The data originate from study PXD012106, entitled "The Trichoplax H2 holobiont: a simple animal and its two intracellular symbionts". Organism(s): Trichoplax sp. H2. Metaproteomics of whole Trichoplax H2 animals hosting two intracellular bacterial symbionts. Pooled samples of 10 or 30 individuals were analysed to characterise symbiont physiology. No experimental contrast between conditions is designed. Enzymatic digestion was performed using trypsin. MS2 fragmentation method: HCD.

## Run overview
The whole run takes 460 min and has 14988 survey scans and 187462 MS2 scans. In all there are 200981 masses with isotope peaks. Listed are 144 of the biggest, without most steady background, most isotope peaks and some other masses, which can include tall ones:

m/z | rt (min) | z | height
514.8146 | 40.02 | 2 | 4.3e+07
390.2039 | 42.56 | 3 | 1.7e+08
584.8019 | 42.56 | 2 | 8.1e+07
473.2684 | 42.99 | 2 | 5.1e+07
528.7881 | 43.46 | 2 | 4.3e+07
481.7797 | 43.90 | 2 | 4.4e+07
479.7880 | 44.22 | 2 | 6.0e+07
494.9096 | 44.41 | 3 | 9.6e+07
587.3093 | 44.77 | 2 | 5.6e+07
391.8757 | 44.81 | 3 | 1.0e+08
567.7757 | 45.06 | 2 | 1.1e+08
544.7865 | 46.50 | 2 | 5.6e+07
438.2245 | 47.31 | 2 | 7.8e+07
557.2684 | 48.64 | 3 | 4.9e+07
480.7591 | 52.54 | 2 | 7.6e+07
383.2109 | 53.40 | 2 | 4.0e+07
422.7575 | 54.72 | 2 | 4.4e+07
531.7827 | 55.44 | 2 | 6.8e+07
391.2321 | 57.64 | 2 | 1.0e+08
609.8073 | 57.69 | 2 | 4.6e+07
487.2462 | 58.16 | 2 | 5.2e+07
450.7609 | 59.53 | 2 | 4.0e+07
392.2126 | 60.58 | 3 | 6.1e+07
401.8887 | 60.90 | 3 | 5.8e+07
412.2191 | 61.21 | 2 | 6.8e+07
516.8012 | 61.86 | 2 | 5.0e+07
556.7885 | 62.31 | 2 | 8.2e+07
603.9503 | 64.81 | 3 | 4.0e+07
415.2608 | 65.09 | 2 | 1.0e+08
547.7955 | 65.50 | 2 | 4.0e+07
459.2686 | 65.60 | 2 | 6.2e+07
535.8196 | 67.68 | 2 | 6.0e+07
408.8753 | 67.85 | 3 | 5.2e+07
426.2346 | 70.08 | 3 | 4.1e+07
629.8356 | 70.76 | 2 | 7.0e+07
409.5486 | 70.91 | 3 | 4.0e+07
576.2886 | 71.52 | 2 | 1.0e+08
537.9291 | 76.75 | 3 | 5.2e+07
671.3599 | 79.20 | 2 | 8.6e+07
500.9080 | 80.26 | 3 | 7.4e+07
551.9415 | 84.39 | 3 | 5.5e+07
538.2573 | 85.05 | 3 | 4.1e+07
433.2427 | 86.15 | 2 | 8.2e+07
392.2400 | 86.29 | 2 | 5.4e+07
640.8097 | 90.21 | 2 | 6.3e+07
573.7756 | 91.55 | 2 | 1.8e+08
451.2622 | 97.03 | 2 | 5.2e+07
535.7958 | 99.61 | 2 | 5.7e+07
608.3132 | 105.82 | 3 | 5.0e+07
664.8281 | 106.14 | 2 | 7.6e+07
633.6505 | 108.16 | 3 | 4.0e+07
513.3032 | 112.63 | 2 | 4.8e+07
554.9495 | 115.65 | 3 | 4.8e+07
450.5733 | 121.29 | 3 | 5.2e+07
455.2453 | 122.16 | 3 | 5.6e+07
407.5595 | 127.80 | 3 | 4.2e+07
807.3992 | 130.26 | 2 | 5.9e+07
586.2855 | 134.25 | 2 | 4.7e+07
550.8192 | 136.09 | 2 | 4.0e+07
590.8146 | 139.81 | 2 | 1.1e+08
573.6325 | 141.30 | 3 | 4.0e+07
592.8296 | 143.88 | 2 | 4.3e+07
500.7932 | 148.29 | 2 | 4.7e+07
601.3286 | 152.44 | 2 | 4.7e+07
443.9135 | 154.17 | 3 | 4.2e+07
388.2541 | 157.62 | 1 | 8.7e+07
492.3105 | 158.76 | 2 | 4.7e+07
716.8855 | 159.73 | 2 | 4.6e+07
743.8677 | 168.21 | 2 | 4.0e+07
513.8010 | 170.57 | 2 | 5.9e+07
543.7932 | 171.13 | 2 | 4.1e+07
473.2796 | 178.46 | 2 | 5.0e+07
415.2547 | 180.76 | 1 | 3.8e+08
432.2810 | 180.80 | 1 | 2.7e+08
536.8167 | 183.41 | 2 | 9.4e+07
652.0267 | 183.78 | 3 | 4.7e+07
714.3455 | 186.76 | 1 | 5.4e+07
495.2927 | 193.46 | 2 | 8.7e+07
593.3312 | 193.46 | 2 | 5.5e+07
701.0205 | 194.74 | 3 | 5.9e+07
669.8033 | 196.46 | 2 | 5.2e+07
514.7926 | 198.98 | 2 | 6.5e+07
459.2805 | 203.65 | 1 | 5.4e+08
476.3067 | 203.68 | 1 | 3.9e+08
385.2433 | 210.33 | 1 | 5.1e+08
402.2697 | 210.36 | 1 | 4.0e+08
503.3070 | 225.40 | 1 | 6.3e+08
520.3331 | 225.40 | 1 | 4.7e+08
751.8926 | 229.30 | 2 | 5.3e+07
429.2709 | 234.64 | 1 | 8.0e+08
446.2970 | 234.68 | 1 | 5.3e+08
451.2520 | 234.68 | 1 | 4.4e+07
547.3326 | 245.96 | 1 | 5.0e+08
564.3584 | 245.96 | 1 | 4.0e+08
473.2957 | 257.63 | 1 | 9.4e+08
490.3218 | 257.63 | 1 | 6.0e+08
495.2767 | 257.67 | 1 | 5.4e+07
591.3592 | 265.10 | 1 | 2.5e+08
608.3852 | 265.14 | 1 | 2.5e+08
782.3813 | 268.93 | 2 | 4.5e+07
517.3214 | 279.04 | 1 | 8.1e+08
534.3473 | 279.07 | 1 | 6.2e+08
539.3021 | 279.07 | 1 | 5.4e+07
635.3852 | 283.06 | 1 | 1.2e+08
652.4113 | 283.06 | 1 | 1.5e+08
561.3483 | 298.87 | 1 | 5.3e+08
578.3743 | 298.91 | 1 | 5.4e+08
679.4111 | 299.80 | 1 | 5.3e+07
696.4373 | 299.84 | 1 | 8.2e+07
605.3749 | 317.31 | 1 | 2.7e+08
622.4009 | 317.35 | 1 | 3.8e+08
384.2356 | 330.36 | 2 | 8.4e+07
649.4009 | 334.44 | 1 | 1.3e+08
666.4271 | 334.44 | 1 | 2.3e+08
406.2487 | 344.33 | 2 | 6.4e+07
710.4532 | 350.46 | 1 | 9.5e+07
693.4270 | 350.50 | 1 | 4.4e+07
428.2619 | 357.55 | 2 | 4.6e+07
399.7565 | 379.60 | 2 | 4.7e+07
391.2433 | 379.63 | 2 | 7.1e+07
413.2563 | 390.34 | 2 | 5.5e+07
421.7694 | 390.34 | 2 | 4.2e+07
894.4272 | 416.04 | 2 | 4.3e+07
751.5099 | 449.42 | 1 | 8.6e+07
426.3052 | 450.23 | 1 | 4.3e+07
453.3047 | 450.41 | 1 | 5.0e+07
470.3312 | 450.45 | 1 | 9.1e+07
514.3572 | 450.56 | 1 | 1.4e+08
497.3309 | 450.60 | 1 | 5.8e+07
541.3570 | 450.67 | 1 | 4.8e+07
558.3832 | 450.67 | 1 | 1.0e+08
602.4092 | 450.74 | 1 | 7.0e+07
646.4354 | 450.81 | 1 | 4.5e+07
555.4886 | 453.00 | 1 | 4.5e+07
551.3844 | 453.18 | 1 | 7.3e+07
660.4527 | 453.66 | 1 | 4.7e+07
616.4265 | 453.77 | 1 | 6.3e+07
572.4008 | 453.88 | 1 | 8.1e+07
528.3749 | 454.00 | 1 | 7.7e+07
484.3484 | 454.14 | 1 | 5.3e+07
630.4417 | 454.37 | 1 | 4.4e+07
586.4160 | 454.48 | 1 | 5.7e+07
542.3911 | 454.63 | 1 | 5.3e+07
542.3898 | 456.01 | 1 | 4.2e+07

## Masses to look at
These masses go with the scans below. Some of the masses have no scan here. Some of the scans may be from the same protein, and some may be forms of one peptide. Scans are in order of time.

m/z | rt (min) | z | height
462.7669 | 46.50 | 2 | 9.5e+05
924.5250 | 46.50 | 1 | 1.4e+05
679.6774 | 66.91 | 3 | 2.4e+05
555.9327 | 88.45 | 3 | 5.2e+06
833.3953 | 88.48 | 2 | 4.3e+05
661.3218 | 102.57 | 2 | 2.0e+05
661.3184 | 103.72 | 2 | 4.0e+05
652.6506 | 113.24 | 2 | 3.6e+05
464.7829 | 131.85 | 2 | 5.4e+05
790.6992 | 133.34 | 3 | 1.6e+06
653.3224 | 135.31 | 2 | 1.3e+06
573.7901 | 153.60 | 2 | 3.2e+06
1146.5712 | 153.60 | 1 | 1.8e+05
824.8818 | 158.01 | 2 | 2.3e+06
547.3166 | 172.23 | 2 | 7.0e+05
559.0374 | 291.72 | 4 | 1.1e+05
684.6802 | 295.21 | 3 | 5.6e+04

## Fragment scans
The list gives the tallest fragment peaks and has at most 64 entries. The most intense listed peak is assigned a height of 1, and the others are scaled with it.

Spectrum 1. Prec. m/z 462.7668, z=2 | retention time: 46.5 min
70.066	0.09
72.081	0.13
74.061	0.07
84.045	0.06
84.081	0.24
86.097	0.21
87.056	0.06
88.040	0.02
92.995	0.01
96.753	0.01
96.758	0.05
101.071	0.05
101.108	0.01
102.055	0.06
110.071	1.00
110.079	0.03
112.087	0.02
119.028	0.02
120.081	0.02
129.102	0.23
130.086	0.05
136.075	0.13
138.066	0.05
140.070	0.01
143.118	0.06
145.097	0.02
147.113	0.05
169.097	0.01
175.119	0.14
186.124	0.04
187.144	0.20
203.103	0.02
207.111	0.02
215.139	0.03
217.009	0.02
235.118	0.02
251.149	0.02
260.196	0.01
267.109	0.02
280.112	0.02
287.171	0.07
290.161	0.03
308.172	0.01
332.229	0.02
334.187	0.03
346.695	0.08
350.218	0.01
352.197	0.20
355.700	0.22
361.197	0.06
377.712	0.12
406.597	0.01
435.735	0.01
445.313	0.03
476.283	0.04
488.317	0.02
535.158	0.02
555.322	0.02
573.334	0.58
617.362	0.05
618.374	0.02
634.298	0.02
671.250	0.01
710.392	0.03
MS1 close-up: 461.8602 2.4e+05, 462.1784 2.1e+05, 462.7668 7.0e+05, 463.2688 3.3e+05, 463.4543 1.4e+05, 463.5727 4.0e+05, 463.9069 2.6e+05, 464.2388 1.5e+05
Fragment assignments:
175.119 y1 +R
476.283 y4 +STI
573.334 y5 +P
287.171 y5²⁺
710.392 y6 +H
355.700 y6²⁺
215.139 b2 +TL
352.197 b3 +H
555.322 y5-H2O
346.695 y6-H2O²⁺
334.187 b3-H2O
74.061 a1
187.144 a2
235.118 int HP
251.149 int LH
70.066 immonium P
86.097 immonium L/I
110.071 immonium H
112.087 immonium R-NH3
Matches:
1. TLHPSTIR	very strong

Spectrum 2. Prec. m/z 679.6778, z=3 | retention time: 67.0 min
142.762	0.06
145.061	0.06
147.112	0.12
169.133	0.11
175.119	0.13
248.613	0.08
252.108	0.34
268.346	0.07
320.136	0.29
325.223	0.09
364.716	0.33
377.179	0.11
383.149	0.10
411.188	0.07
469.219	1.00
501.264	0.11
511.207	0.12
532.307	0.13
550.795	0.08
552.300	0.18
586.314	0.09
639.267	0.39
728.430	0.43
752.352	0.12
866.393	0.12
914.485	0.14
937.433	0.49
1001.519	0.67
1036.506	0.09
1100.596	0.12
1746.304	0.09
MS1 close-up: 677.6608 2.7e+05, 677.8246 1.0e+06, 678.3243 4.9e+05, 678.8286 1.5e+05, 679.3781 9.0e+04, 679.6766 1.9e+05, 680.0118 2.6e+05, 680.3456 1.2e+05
Fragment assignments:
147.112 y1 +K
532.307 y4 +KQE
728.430 y6 +PV
364.716 y6²⁺
914.485 y8 +GE
1001.519 y9 +S
501.264 y9²⁺
1100.596 y10 +V
550.795 y10²⁺
586.314 y11²⁺ +A
252.108 b2 +HN
383.149 b3 +M
511.207 b4 +Q
639.267 b5 +Q
320.136 b5²⁺
752.352 b6 +L
866.393 b7 +N
937.433 b8 +A
469.219 b8²⁺
1036.506 b9 +V
145.061 int SG
325.223 int PVK
Matches:
1. HNMQQLNAVSGEPVKQEK	very strong

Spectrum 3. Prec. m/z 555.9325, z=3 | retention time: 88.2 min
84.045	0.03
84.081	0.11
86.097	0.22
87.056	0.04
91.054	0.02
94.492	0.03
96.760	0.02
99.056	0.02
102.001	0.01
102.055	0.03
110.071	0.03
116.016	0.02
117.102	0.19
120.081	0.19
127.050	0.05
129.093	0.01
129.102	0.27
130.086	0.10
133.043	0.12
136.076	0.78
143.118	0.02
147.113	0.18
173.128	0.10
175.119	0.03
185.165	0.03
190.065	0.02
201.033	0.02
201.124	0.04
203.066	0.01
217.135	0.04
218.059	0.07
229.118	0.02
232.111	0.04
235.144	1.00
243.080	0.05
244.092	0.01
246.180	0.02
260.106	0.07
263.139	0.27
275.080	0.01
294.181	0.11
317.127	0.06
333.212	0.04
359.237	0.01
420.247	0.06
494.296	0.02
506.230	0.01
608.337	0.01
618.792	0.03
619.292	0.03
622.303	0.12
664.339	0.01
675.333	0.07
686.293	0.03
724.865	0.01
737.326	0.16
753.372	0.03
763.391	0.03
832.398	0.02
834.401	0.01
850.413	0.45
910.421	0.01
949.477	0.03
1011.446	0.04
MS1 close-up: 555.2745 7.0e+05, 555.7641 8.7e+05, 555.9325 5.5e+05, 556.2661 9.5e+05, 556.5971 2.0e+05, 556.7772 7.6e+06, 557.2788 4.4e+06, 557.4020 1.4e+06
Fragment assignments:
147.113 y1 +K
294.181 y2 +F
618.792 y10²⁺
675.333 y11²⁺ +L
724.865 y12²⁺ +V
753.372 y13²⁺ +G
218.059 b2 +C(cam)G
317.127 b3 +V
129.102 y1-H2O
130.086 y1-NH3
133.043 a1
190.065 a2
84.045 immonium E-H2O
84.081 immonium K-NH3
86.097 immonium L/I
87.056 immonium N
102.055 immonium E
120.081 immonium F
619.292 y10²⁺+i
Matches:
1. C(cam)GVLNRPC(cam)TANEFK	strong
Likely also present: YVLDSDSSVK (2+, m/z 556.78): y2 246.180, b2 263.139, y3 333.212, y4 420.247, y6 622.303, y7 737.326, y8 850.413, y9 949.477

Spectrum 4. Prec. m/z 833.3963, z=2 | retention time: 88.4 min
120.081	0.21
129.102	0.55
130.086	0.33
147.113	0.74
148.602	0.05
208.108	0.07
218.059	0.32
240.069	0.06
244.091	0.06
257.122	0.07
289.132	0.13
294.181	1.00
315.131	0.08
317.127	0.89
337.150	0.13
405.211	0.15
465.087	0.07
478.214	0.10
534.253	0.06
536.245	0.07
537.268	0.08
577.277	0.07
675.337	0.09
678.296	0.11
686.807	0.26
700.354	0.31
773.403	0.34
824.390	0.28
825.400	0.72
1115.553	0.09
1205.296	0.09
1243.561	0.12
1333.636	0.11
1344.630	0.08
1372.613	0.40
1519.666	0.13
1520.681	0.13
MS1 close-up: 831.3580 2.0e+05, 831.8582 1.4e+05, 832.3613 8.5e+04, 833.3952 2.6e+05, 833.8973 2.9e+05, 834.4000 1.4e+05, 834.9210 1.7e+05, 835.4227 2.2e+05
Same neutral mass as scan 3, at another charge and at about the same time. Recurring here: that scan's b2, b3, y1, y2 and y11²⁺.
Fragment assignments:
147.113 y1 +K
294.181 y2 +F
537.268 y4 +NE
675.337 y11²⁺
218.059 b2 +C(cam)G
317.127 b3 +V
700.354 b6 +LNR
1243.561 b11
1372.613 b12 +E
686.807 b12²⁺
1519.666 b13 +F
129.102 y1-H2O
130.086 y1-NH3
405.211 y3-H2O
678.296 b12-NH3²⁺
289.132 a3
824.390 prec-H2O²⁺
244.091 int NE
315.131 int ANE
120.081 immonium F
1520.681 b13+i
Matches:
1. C(cam)GVLNRPC(cam)TANEFK	very strong

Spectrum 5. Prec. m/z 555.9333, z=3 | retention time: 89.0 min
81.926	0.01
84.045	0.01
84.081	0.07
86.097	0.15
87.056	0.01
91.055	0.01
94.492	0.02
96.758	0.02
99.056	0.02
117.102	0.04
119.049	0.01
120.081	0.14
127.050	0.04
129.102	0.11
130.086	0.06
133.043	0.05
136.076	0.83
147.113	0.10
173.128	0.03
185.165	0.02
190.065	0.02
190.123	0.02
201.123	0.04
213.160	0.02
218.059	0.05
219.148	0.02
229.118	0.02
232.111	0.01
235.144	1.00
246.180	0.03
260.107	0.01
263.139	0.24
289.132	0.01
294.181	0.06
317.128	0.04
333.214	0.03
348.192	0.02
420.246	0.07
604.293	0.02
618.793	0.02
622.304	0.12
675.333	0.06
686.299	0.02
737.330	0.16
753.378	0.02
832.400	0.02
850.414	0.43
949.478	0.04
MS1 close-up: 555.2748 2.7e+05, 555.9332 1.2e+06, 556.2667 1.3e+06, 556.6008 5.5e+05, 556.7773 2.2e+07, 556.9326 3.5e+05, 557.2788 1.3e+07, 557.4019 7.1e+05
The same neutral mass as scan 4, in a different charge state. The peaks in common include scan 4's b2, b3, y1, y2 and y11²⁺.
Fragment assignments:
147.113 y1 +K
294.181 y2 +F
618.793 y10²⁺
675.333 y11²⁺ +L
753.378 y13²⁺ +GV
218.059 b2 +C(cam)G
317.128 b3 +V
129.102 y1-H2O
130.086 y1-NH3
133.043 a1
190.065 a2
289.132 a3
84.045 immonium E-H2O
84.081 immonium K-NH3
86.097 immonium L/I
87.056 immonium N
120.081 immonium F
Matches:
1. C(cam)GVLNRPC(cam)TANEFK	strong
Likely also present: YVLDSDSSVK (2+, m/z 556.78): y2 246.180, b2 263.139, y3 333.214, y4 420.246, y6 622.304, y7 737.330, y8 850.414, y9 949.478

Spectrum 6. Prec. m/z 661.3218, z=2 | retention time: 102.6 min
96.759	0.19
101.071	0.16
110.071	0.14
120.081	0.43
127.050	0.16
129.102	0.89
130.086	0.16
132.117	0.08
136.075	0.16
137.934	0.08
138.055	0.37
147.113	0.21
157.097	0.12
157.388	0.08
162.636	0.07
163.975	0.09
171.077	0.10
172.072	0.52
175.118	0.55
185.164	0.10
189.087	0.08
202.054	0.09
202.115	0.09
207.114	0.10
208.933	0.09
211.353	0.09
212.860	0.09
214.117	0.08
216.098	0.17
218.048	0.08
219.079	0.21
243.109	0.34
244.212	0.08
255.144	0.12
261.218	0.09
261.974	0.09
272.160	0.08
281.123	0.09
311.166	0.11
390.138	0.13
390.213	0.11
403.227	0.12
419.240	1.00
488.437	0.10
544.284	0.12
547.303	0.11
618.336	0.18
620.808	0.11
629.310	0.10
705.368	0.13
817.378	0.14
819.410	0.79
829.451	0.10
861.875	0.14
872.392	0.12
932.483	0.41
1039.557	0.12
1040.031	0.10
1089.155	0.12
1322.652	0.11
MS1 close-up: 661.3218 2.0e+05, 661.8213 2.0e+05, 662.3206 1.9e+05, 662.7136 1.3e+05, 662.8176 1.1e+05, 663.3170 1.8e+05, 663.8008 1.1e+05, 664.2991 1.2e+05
Fragment assignments:
175.118 y1 +R
419.240 y3 +PF
547.303 y4 +Q
618.336 y5 +A
705.368 y6 +S
819.410 y7 +N
172.072 b2 +GN
243.109 b3 +A
219.079 int AM(ox)
101.071 immonium Q
120.081 immonium F
Matches:
1. GNAM(ox)LNSAQPFR	very strong

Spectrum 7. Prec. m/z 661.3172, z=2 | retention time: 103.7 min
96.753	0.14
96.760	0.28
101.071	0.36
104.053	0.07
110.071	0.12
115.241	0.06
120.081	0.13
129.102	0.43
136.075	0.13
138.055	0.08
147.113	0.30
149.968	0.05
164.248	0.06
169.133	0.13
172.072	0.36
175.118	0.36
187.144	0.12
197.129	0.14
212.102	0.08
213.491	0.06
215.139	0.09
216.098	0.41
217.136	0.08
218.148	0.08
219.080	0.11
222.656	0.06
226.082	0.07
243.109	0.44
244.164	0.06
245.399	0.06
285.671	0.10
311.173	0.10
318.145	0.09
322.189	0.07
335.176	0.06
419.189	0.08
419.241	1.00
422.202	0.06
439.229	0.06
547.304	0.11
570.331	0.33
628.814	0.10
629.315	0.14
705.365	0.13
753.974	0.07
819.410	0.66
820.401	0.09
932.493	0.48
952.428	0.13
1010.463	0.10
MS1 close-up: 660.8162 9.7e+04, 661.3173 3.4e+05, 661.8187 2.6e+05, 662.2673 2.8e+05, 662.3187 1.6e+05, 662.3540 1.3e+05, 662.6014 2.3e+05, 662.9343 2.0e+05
Same precursor as scan 6. Shared peaks include scan 6's b2, b3, y1, y3, y4, y6 and y7.
Fragment assignments:
175.118 y1 +R
322.189 y2 +F
419.241 y3 +P
547.304 y4 +Q
705.365 y6 +SA
819.410 y7 +N
932.493 y8 +L
172.072 b2 +GN
243.109 b3 +A
226.082 b3-NH3
439.229 b5-CH4SO
219.080 int AM(ox)
101.071 immonium Q
104.053 immonium M
120.081 immonium F
Matches:
1. GNAM(ox)LNSAQPFR	very strong

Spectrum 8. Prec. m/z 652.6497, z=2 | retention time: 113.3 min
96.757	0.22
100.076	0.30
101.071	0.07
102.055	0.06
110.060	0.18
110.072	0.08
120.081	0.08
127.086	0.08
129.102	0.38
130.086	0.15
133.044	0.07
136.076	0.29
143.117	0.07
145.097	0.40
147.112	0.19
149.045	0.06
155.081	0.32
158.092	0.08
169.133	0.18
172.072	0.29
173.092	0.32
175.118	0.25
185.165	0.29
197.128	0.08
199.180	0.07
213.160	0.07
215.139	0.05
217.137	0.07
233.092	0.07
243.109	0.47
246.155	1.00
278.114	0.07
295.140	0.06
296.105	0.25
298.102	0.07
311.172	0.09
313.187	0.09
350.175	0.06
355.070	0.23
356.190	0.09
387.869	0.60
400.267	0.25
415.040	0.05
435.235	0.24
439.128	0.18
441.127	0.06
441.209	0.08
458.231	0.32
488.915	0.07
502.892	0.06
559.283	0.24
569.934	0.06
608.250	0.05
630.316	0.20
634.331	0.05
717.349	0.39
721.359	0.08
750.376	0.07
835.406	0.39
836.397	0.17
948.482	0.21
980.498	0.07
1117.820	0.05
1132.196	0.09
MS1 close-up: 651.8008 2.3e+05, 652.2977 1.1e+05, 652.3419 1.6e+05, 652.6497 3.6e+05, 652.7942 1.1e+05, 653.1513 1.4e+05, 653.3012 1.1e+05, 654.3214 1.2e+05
Fragment assignments: no assignments
Matches: no peptide assigned

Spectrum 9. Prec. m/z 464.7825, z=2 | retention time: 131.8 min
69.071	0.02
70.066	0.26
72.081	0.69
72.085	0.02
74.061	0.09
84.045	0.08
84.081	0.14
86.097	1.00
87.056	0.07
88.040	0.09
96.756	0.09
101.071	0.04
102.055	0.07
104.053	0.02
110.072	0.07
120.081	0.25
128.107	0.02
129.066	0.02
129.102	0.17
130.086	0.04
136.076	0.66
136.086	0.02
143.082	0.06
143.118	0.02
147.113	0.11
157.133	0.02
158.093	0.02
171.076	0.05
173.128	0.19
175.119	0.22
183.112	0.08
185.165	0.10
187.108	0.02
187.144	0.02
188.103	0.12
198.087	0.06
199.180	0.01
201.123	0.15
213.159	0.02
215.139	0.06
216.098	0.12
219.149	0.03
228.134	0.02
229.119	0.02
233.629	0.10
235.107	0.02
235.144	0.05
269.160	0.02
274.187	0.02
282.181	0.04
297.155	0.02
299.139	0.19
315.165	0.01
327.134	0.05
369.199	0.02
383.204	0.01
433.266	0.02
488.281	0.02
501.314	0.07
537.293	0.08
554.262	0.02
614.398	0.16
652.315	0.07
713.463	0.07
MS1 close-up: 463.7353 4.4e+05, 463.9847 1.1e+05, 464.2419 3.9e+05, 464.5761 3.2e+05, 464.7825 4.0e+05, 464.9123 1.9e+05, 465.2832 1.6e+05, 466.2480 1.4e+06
Fragment assignments:
175.119 y1 +R
274.187 y2 +V
501.314 y4 +NI
614.398 y5 +L
713.463 y6 +V
216.098 b2 +NT
315.165 b3 +V
158.093 y1-NH3
198.087 b2-H2O
297.155 b3-H2O
87.056 a1
188.103 a2
173.128 int TV-CO
183.112 int TV-H2O
185.165 int VL-CO
201.123 int TV
213.159 int VL
228.134 int LN
72.081 immonium V
74.061 immonium T
86.097 immonium L/I
Matches:
1. NTVLNIVR	very strong

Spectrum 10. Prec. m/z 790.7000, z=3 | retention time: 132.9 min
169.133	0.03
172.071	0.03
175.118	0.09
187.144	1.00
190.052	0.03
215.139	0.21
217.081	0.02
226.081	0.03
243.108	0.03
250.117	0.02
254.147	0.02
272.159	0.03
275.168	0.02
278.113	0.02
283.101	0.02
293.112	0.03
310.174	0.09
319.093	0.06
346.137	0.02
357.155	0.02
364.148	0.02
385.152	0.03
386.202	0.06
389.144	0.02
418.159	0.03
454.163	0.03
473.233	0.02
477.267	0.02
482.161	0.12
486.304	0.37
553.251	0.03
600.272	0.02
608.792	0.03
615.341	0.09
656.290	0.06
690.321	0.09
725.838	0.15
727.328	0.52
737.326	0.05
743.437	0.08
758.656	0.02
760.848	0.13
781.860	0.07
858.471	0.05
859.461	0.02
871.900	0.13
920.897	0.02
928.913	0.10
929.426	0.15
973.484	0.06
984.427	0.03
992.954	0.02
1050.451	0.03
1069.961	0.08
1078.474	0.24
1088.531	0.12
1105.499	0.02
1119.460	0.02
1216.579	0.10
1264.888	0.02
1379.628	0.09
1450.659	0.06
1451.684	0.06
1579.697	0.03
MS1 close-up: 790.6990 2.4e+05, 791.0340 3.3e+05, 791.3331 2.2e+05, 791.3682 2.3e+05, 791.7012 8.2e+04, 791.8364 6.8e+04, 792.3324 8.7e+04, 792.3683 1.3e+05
Fragment assignments:
175.118 y1 +R
486.304 y4 +PTL
615.341 y5 +E
743.437 y6 +K
858.471 y7 +D
973.484 y8 +D
1088.531 y9 +D
1216.579 y10 +Q
608.792 y10²⁺
1379.628 y11 +Y
690.321 y11²⁺
1450.659 y12 +A
725.838 y12²⁺
1579.697 y13 +E
871.900 y14²⁺ +Y
928.913 y15²⁺ +N
992.954 y16²⁺ +Q
1078.474 y18²⁺ +GN
215.139 b2 +TL
272.159 b3 +G
386.202 b4 +N
600.272 y10-NH3²⁺
781.860 y13-NH3²⁺
984.427 y16-NH3²⁺
1069.961 y18-NH3²⁺
254.147 b3-H2O
187.144 a2
172.071 int GN
243.108 int NQ
250.117 int NY-CO
278.113 int NY
293.112 int YE
346.137 int YEA-H2O
364.148 int YEA
Matches:
1. TLGNQNYEAYQDDDKEPTLR	very strong

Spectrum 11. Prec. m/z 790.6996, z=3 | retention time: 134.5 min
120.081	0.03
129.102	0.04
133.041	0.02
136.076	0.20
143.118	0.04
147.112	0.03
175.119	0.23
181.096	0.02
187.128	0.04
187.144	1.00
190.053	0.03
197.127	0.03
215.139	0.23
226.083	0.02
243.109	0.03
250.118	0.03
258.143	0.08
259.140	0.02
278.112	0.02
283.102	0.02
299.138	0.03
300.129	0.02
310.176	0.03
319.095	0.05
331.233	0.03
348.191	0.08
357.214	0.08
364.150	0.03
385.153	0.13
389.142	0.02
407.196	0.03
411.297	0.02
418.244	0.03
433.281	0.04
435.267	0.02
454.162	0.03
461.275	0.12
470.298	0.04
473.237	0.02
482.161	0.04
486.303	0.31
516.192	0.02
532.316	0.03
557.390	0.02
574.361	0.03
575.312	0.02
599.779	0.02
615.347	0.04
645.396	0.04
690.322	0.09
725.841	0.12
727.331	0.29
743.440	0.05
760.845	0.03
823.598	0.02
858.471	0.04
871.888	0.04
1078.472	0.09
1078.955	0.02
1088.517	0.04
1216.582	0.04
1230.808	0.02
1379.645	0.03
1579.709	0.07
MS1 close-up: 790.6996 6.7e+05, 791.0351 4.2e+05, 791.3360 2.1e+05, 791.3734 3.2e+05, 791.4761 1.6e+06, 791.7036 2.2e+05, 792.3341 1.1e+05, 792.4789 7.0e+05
The same precursor as scan 10, but 2 min later. Recurring here: that scan's y9, y10, y11, y11²⁺, y12²⁺, y13, y14²⁺ and y18²⁺.
Fragment assignments:
175.119 y1 +R
486.303 y4 +PTL
615.347 y5 +E
743.440 y6 +K
858.471 y7 +D
1088.517 y9 +DD
1216.582 y10 +Q
1379.645 y11 +Y
690.322 y11²⁺
725.841 y12²⁺ +A
1579.709 y13 +E
871.888 y14²⁺ +Y
1078.472 y18²⁺
215.139 b2 +TL
599.779 y10-H2O²⁺
197.127 b2-H2O
187.144 a2
243.109 int NQ
250.118 int NY-CO
258.143 int KE
278.112 int NY
300.129 int GNQ
364.150 int YEA
136.076 immonium Y
Matches:
1. TLGNQNYEAYQDDDKEPTLR	very strong

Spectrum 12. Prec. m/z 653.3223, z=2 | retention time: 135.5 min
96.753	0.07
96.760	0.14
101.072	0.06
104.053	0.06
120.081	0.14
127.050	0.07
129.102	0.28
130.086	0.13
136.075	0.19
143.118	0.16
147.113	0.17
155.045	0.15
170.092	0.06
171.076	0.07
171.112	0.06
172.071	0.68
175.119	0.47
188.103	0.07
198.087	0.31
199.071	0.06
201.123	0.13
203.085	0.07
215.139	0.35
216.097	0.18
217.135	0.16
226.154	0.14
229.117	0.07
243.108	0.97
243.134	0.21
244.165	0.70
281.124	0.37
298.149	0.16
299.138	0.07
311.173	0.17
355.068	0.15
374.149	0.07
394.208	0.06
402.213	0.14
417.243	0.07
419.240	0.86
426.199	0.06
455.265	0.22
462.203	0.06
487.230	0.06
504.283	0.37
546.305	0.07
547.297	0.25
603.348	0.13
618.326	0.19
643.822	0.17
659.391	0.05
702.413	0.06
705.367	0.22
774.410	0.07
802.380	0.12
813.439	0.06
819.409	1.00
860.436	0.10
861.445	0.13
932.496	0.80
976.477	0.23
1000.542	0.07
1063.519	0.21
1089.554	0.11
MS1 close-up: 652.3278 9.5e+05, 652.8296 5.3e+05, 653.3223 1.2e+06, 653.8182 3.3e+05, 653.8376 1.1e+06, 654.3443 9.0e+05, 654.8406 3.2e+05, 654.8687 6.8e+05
Compared with scan 7, the neutral mass is about 15.99 Da lighter. Shared peaks include that scan's b2, b3, y1, y3, y4, y6, y7 and y8.
Fragment assignments:
175.119 y1 +R
419.240 y3 +PF
547.297 y4 +Q
705.367 y6 +SA
819.409 y7 +N
932.496 y8 +L
172.071 b2 +GN
243.108 b3 +A
374.149 b4 +M
487.230 b5 +L
402.213 y3-NH3
802.380 y7-NH3
155.045 b2-NH3
203.085 int AM
101.072 immonium Q
104.053 immonium M
120.081 immonium F
Matches:
1. GNAMLNSAQPFR	very strong

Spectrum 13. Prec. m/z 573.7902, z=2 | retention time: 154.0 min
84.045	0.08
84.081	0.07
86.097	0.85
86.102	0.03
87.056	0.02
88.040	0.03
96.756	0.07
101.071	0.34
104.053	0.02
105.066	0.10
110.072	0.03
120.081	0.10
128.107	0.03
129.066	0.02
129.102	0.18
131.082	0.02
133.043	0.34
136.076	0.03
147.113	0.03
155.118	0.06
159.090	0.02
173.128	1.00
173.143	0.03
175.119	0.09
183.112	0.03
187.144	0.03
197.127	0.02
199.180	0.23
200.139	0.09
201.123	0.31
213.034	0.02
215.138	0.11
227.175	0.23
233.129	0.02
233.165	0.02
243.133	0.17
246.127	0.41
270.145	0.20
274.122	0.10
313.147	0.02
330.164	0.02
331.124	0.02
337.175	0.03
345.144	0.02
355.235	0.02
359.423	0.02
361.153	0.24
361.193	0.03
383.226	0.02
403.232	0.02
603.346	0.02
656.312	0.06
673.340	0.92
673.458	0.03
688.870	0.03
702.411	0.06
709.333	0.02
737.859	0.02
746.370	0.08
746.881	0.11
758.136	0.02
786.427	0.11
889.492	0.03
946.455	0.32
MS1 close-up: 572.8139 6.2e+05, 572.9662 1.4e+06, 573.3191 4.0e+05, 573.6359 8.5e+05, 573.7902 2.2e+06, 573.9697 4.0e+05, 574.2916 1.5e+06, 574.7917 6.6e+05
Fragment assignments:
175.119 y1 +R
361.193 y2 +W
673.340 y5 +PNT
337.175 y5²⁺
786.427 y6 +I
946.455 y7 +C(cam)
201.123 b2 +TV
361.153 b3 +C(cam)
656.312 y5-NH3
183.112 b2-H2O
173.128 a2
246.127 int C(cam)I-CO
274.122 int C(cam)I
86.097 immonium L/I
87.056 immonium N
133.043 immonium C(cam)
159.090 immonium W
Matches:
1. TVC(cam)IPNTWR	very strong

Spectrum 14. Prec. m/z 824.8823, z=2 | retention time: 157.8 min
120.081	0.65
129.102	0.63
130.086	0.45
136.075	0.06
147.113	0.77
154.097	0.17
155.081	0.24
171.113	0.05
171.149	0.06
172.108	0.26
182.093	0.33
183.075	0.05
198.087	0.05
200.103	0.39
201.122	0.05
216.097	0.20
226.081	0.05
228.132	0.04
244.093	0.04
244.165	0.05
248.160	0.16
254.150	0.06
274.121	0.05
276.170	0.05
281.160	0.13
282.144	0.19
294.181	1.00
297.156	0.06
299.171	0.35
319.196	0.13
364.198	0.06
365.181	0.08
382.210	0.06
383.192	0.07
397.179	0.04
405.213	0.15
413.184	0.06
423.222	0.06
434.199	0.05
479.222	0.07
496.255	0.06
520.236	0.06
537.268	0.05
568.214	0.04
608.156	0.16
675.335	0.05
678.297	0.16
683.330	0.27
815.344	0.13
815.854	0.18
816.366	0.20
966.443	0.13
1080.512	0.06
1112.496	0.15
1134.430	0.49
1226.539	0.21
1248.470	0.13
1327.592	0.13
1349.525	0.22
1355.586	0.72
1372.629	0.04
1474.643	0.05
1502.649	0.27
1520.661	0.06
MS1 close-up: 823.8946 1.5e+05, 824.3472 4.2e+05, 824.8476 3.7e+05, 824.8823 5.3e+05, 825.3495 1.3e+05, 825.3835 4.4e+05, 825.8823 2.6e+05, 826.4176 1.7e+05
Relative to scan 3, this peptide measures about 17.03 Da lighter. Shared peaks include that scan's y1, y2 and y11²⁺.
Fragment assignments:
147.113 y1 +K
294.181 y2 +F
423.222 y3 +E
537.268 y4 +N
966.443 y8
675.335 y11²⁺ +LNR
413.184 b4
683.330 b6 +NR
1112.496 b10
1226.539 b11 +N
1355.586 b12 +E
678.297 b12²⁺
1502.649 b13 +F
129.102 y1-H2O
130.086 y1-NH3
276.170 y2-H2O
405.213 y3-H2O
520.236 y4-NH3
1327.592 a12
816.366 prec-NH3²⁺
216.097 int NE-CO
226.081 int NE-H2O
228.132 int LN
244.093 int NE
120.081 immonium F
Matches:
1. C(pyrocam)GVLNRPC(cam)TANEFK	moderate

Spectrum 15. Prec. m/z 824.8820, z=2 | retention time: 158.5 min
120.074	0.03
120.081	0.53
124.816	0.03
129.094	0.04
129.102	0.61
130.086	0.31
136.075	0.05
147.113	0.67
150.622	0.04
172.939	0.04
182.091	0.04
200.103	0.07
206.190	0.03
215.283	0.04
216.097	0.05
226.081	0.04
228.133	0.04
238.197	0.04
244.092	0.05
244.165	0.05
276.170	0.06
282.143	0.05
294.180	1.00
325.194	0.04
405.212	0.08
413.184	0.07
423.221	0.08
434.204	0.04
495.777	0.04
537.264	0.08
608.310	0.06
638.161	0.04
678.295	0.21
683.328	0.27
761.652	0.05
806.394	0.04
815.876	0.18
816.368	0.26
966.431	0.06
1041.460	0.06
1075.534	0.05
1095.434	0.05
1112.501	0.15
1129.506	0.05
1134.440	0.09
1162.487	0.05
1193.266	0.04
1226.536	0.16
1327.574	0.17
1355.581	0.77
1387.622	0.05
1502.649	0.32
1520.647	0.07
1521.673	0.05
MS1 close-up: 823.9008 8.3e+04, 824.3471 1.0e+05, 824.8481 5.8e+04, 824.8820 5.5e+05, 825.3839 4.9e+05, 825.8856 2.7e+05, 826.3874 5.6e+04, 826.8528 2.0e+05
Relative to scan 4, this peptide measures about 17.03 Da lighter. Recurring here: scan 4's y1, y2 and y4. Shifted by that mass, divided by the ion's charge: that scan's b6 to 683.328, b11 to 1226.536, b12 to 1355.581, b12²⁺ to 678.295, b13 to 1502.649.
Fragment assignments:
147.113 y1 +K
294.180 y2 +F
423.221 y3 +E
537.264 y4 +N
966.431 y8
413.184 b4
683.328 b6 +NR
1041.460 b9 +PC(cam)T
1112.501 b10 +A
1226.536 b11 +N
1355.581 b12 +E
678.295 b12²⁺
1502.649 b13 +F
129.102 y1-H2O
130.086 y1-NH3
276.170 y2-H2O
405.212 y3-H2O
815.876 prec-H2O²⁺
816.368 prec-NH3²⁺
216.097 int NE-CO
226.081 int NE-H2O
228.133 int LN
244.092 int NE
120.081 immonium F
Matches:
1. C(pyrocam)GVLNRPC(cam)TANEFK	moderate

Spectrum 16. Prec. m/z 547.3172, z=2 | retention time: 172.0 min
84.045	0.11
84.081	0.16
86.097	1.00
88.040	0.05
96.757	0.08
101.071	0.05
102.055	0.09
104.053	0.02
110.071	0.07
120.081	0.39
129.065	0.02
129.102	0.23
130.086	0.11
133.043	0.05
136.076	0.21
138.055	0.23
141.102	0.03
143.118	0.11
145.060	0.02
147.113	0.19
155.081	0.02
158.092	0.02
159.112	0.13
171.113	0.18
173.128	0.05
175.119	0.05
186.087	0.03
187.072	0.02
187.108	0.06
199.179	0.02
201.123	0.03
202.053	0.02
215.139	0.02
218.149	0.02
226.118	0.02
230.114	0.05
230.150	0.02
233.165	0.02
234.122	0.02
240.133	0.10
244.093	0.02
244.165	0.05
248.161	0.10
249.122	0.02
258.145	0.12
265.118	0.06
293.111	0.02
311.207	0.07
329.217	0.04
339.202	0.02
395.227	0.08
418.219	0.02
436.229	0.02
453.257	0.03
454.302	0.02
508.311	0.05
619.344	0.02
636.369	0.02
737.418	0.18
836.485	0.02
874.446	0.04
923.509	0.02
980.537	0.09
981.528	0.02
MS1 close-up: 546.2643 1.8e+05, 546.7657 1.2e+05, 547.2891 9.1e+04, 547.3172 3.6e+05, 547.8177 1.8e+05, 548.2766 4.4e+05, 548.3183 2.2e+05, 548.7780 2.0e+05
Fragment assignments:
147.113 y1 +K
248.161 y2 +T
395.227 y3 +F
508.311 y4 +I
636.369 y5 +Q
737.418 y6 +T
836.485 y7 +V
923.509 y8 +S
980.537 y9 +G
171.113 b2 +LG
258.145 b3 +S
129.102 y1-H2O
130.086 y1-NH3
619.344 y5-NH3
453.257 y8-H2O²⁺
240.133 b3-H2O
339.202 b4-H2O
143.118 a2
230.150 a3
145.060 int GS
159.112 int SV-CO
173.128 int VT-CO
187.108 int SV
201.123 int VT
230.114 int TQ
249.122 int FT
84.045 immonium Q-NH3
84.081 immonium K-NH3
86.097 immonium L/I
101.071 immonium Q
120.081 immonium F
Matches:
1. LGSVTQIFTK	very strong

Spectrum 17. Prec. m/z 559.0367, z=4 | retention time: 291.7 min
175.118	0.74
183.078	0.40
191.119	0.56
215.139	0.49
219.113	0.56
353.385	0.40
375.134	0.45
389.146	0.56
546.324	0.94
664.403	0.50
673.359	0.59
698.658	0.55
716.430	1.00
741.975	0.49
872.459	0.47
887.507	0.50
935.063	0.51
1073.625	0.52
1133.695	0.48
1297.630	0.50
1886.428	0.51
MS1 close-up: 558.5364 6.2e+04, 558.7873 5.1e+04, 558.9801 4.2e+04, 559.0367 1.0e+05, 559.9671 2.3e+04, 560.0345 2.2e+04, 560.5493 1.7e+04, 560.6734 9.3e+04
Fragment assignments: no assignments
Matches: none found

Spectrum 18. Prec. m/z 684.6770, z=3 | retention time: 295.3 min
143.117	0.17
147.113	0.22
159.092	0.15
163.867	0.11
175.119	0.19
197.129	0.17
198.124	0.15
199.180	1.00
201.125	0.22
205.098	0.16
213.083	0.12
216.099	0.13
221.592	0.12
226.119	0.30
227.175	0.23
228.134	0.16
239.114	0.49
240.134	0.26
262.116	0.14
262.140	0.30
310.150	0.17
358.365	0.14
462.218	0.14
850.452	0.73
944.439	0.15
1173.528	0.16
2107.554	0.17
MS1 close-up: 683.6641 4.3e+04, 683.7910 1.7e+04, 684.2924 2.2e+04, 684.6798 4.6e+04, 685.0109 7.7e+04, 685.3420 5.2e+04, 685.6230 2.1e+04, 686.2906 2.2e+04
Fragment assignments: no assignments
Matches: no reliable match

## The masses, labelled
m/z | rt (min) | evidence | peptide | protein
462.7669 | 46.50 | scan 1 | TLHPSTIR | Transposase Tc1-like domain-containing protein (B3S144)
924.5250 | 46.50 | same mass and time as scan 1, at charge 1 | TLHPSTIR | Transposase Tc1-like domain-containing protein (B3S144)
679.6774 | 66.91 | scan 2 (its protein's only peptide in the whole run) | HNMQQLNAVSGEPVKQEK | Transducer of regulated CREB activity C-terminal domain-containing protein (B3RR55) (rests on one peptide)
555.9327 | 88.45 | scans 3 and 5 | C(cam)GVLNRPC(cam)TANEFK | MAM domain-containing protein (B3S5U0)
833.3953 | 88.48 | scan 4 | C(cam)GVLNRPC(cam)TANEFK | MAM domain-containing protein (B3S5U0)
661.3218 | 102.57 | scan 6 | GNAM(ox)LNSAQPFR | MAM domain-containing protein (B3S5U0)
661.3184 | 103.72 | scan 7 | GNAM(ox)LNSAQPFR | MAM domain-containing protein (B3S5U0)
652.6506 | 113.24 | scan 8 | unlabelled | -
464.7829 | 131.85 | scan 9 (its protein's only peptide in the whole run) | NTVLNIVR | Geranylgeranyl pyrophosphate synthase (B3RVR5) (rests on one peptide)
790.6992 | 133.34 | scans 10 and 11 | TLGNQNYEAYQDDDKEPTLR | MAM domain-containing protein (B3S5U0)
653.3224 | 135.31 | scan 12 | GNAMLNSAQPFR | MAM domain-containing protein (B3S5U0)
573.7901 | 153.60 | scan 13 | TVC(cam)IPNTWR | MAM domain-containing protein (B3S5U0)
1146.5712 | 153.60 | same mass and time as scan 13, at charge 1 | TVC(cam)IPNTWR | MAM domain-containing protein (B3S5U0)
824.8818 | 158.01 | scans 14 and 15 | C(pyrocam)GVLNRPC(cam)TANEFK (uncertain) | MAM domain-containing protein (B3S5U0), if the peptide is right
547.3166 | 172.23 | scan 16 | LGSVTQIFTK | MAM domain-containing protein (B3S5U0)
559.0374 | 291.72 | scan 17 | unlabelled | -
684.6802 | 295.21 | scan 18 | unlabelled | -

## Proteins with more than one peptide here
- Scans 3, 4, 5, 6, 7, 10, 11, 12, 13 and 16: 5 peptides of MAM domain-containing protein (TRIADDRAFT_64188, B3S5U0, Trichoplax adhaerens). These scans cover residues 3961-3972, 4030-4038, 4054-4067, 4135-4144 and 4146-4165 of its 4197 residues. Scans 14 and 15 may belong here too.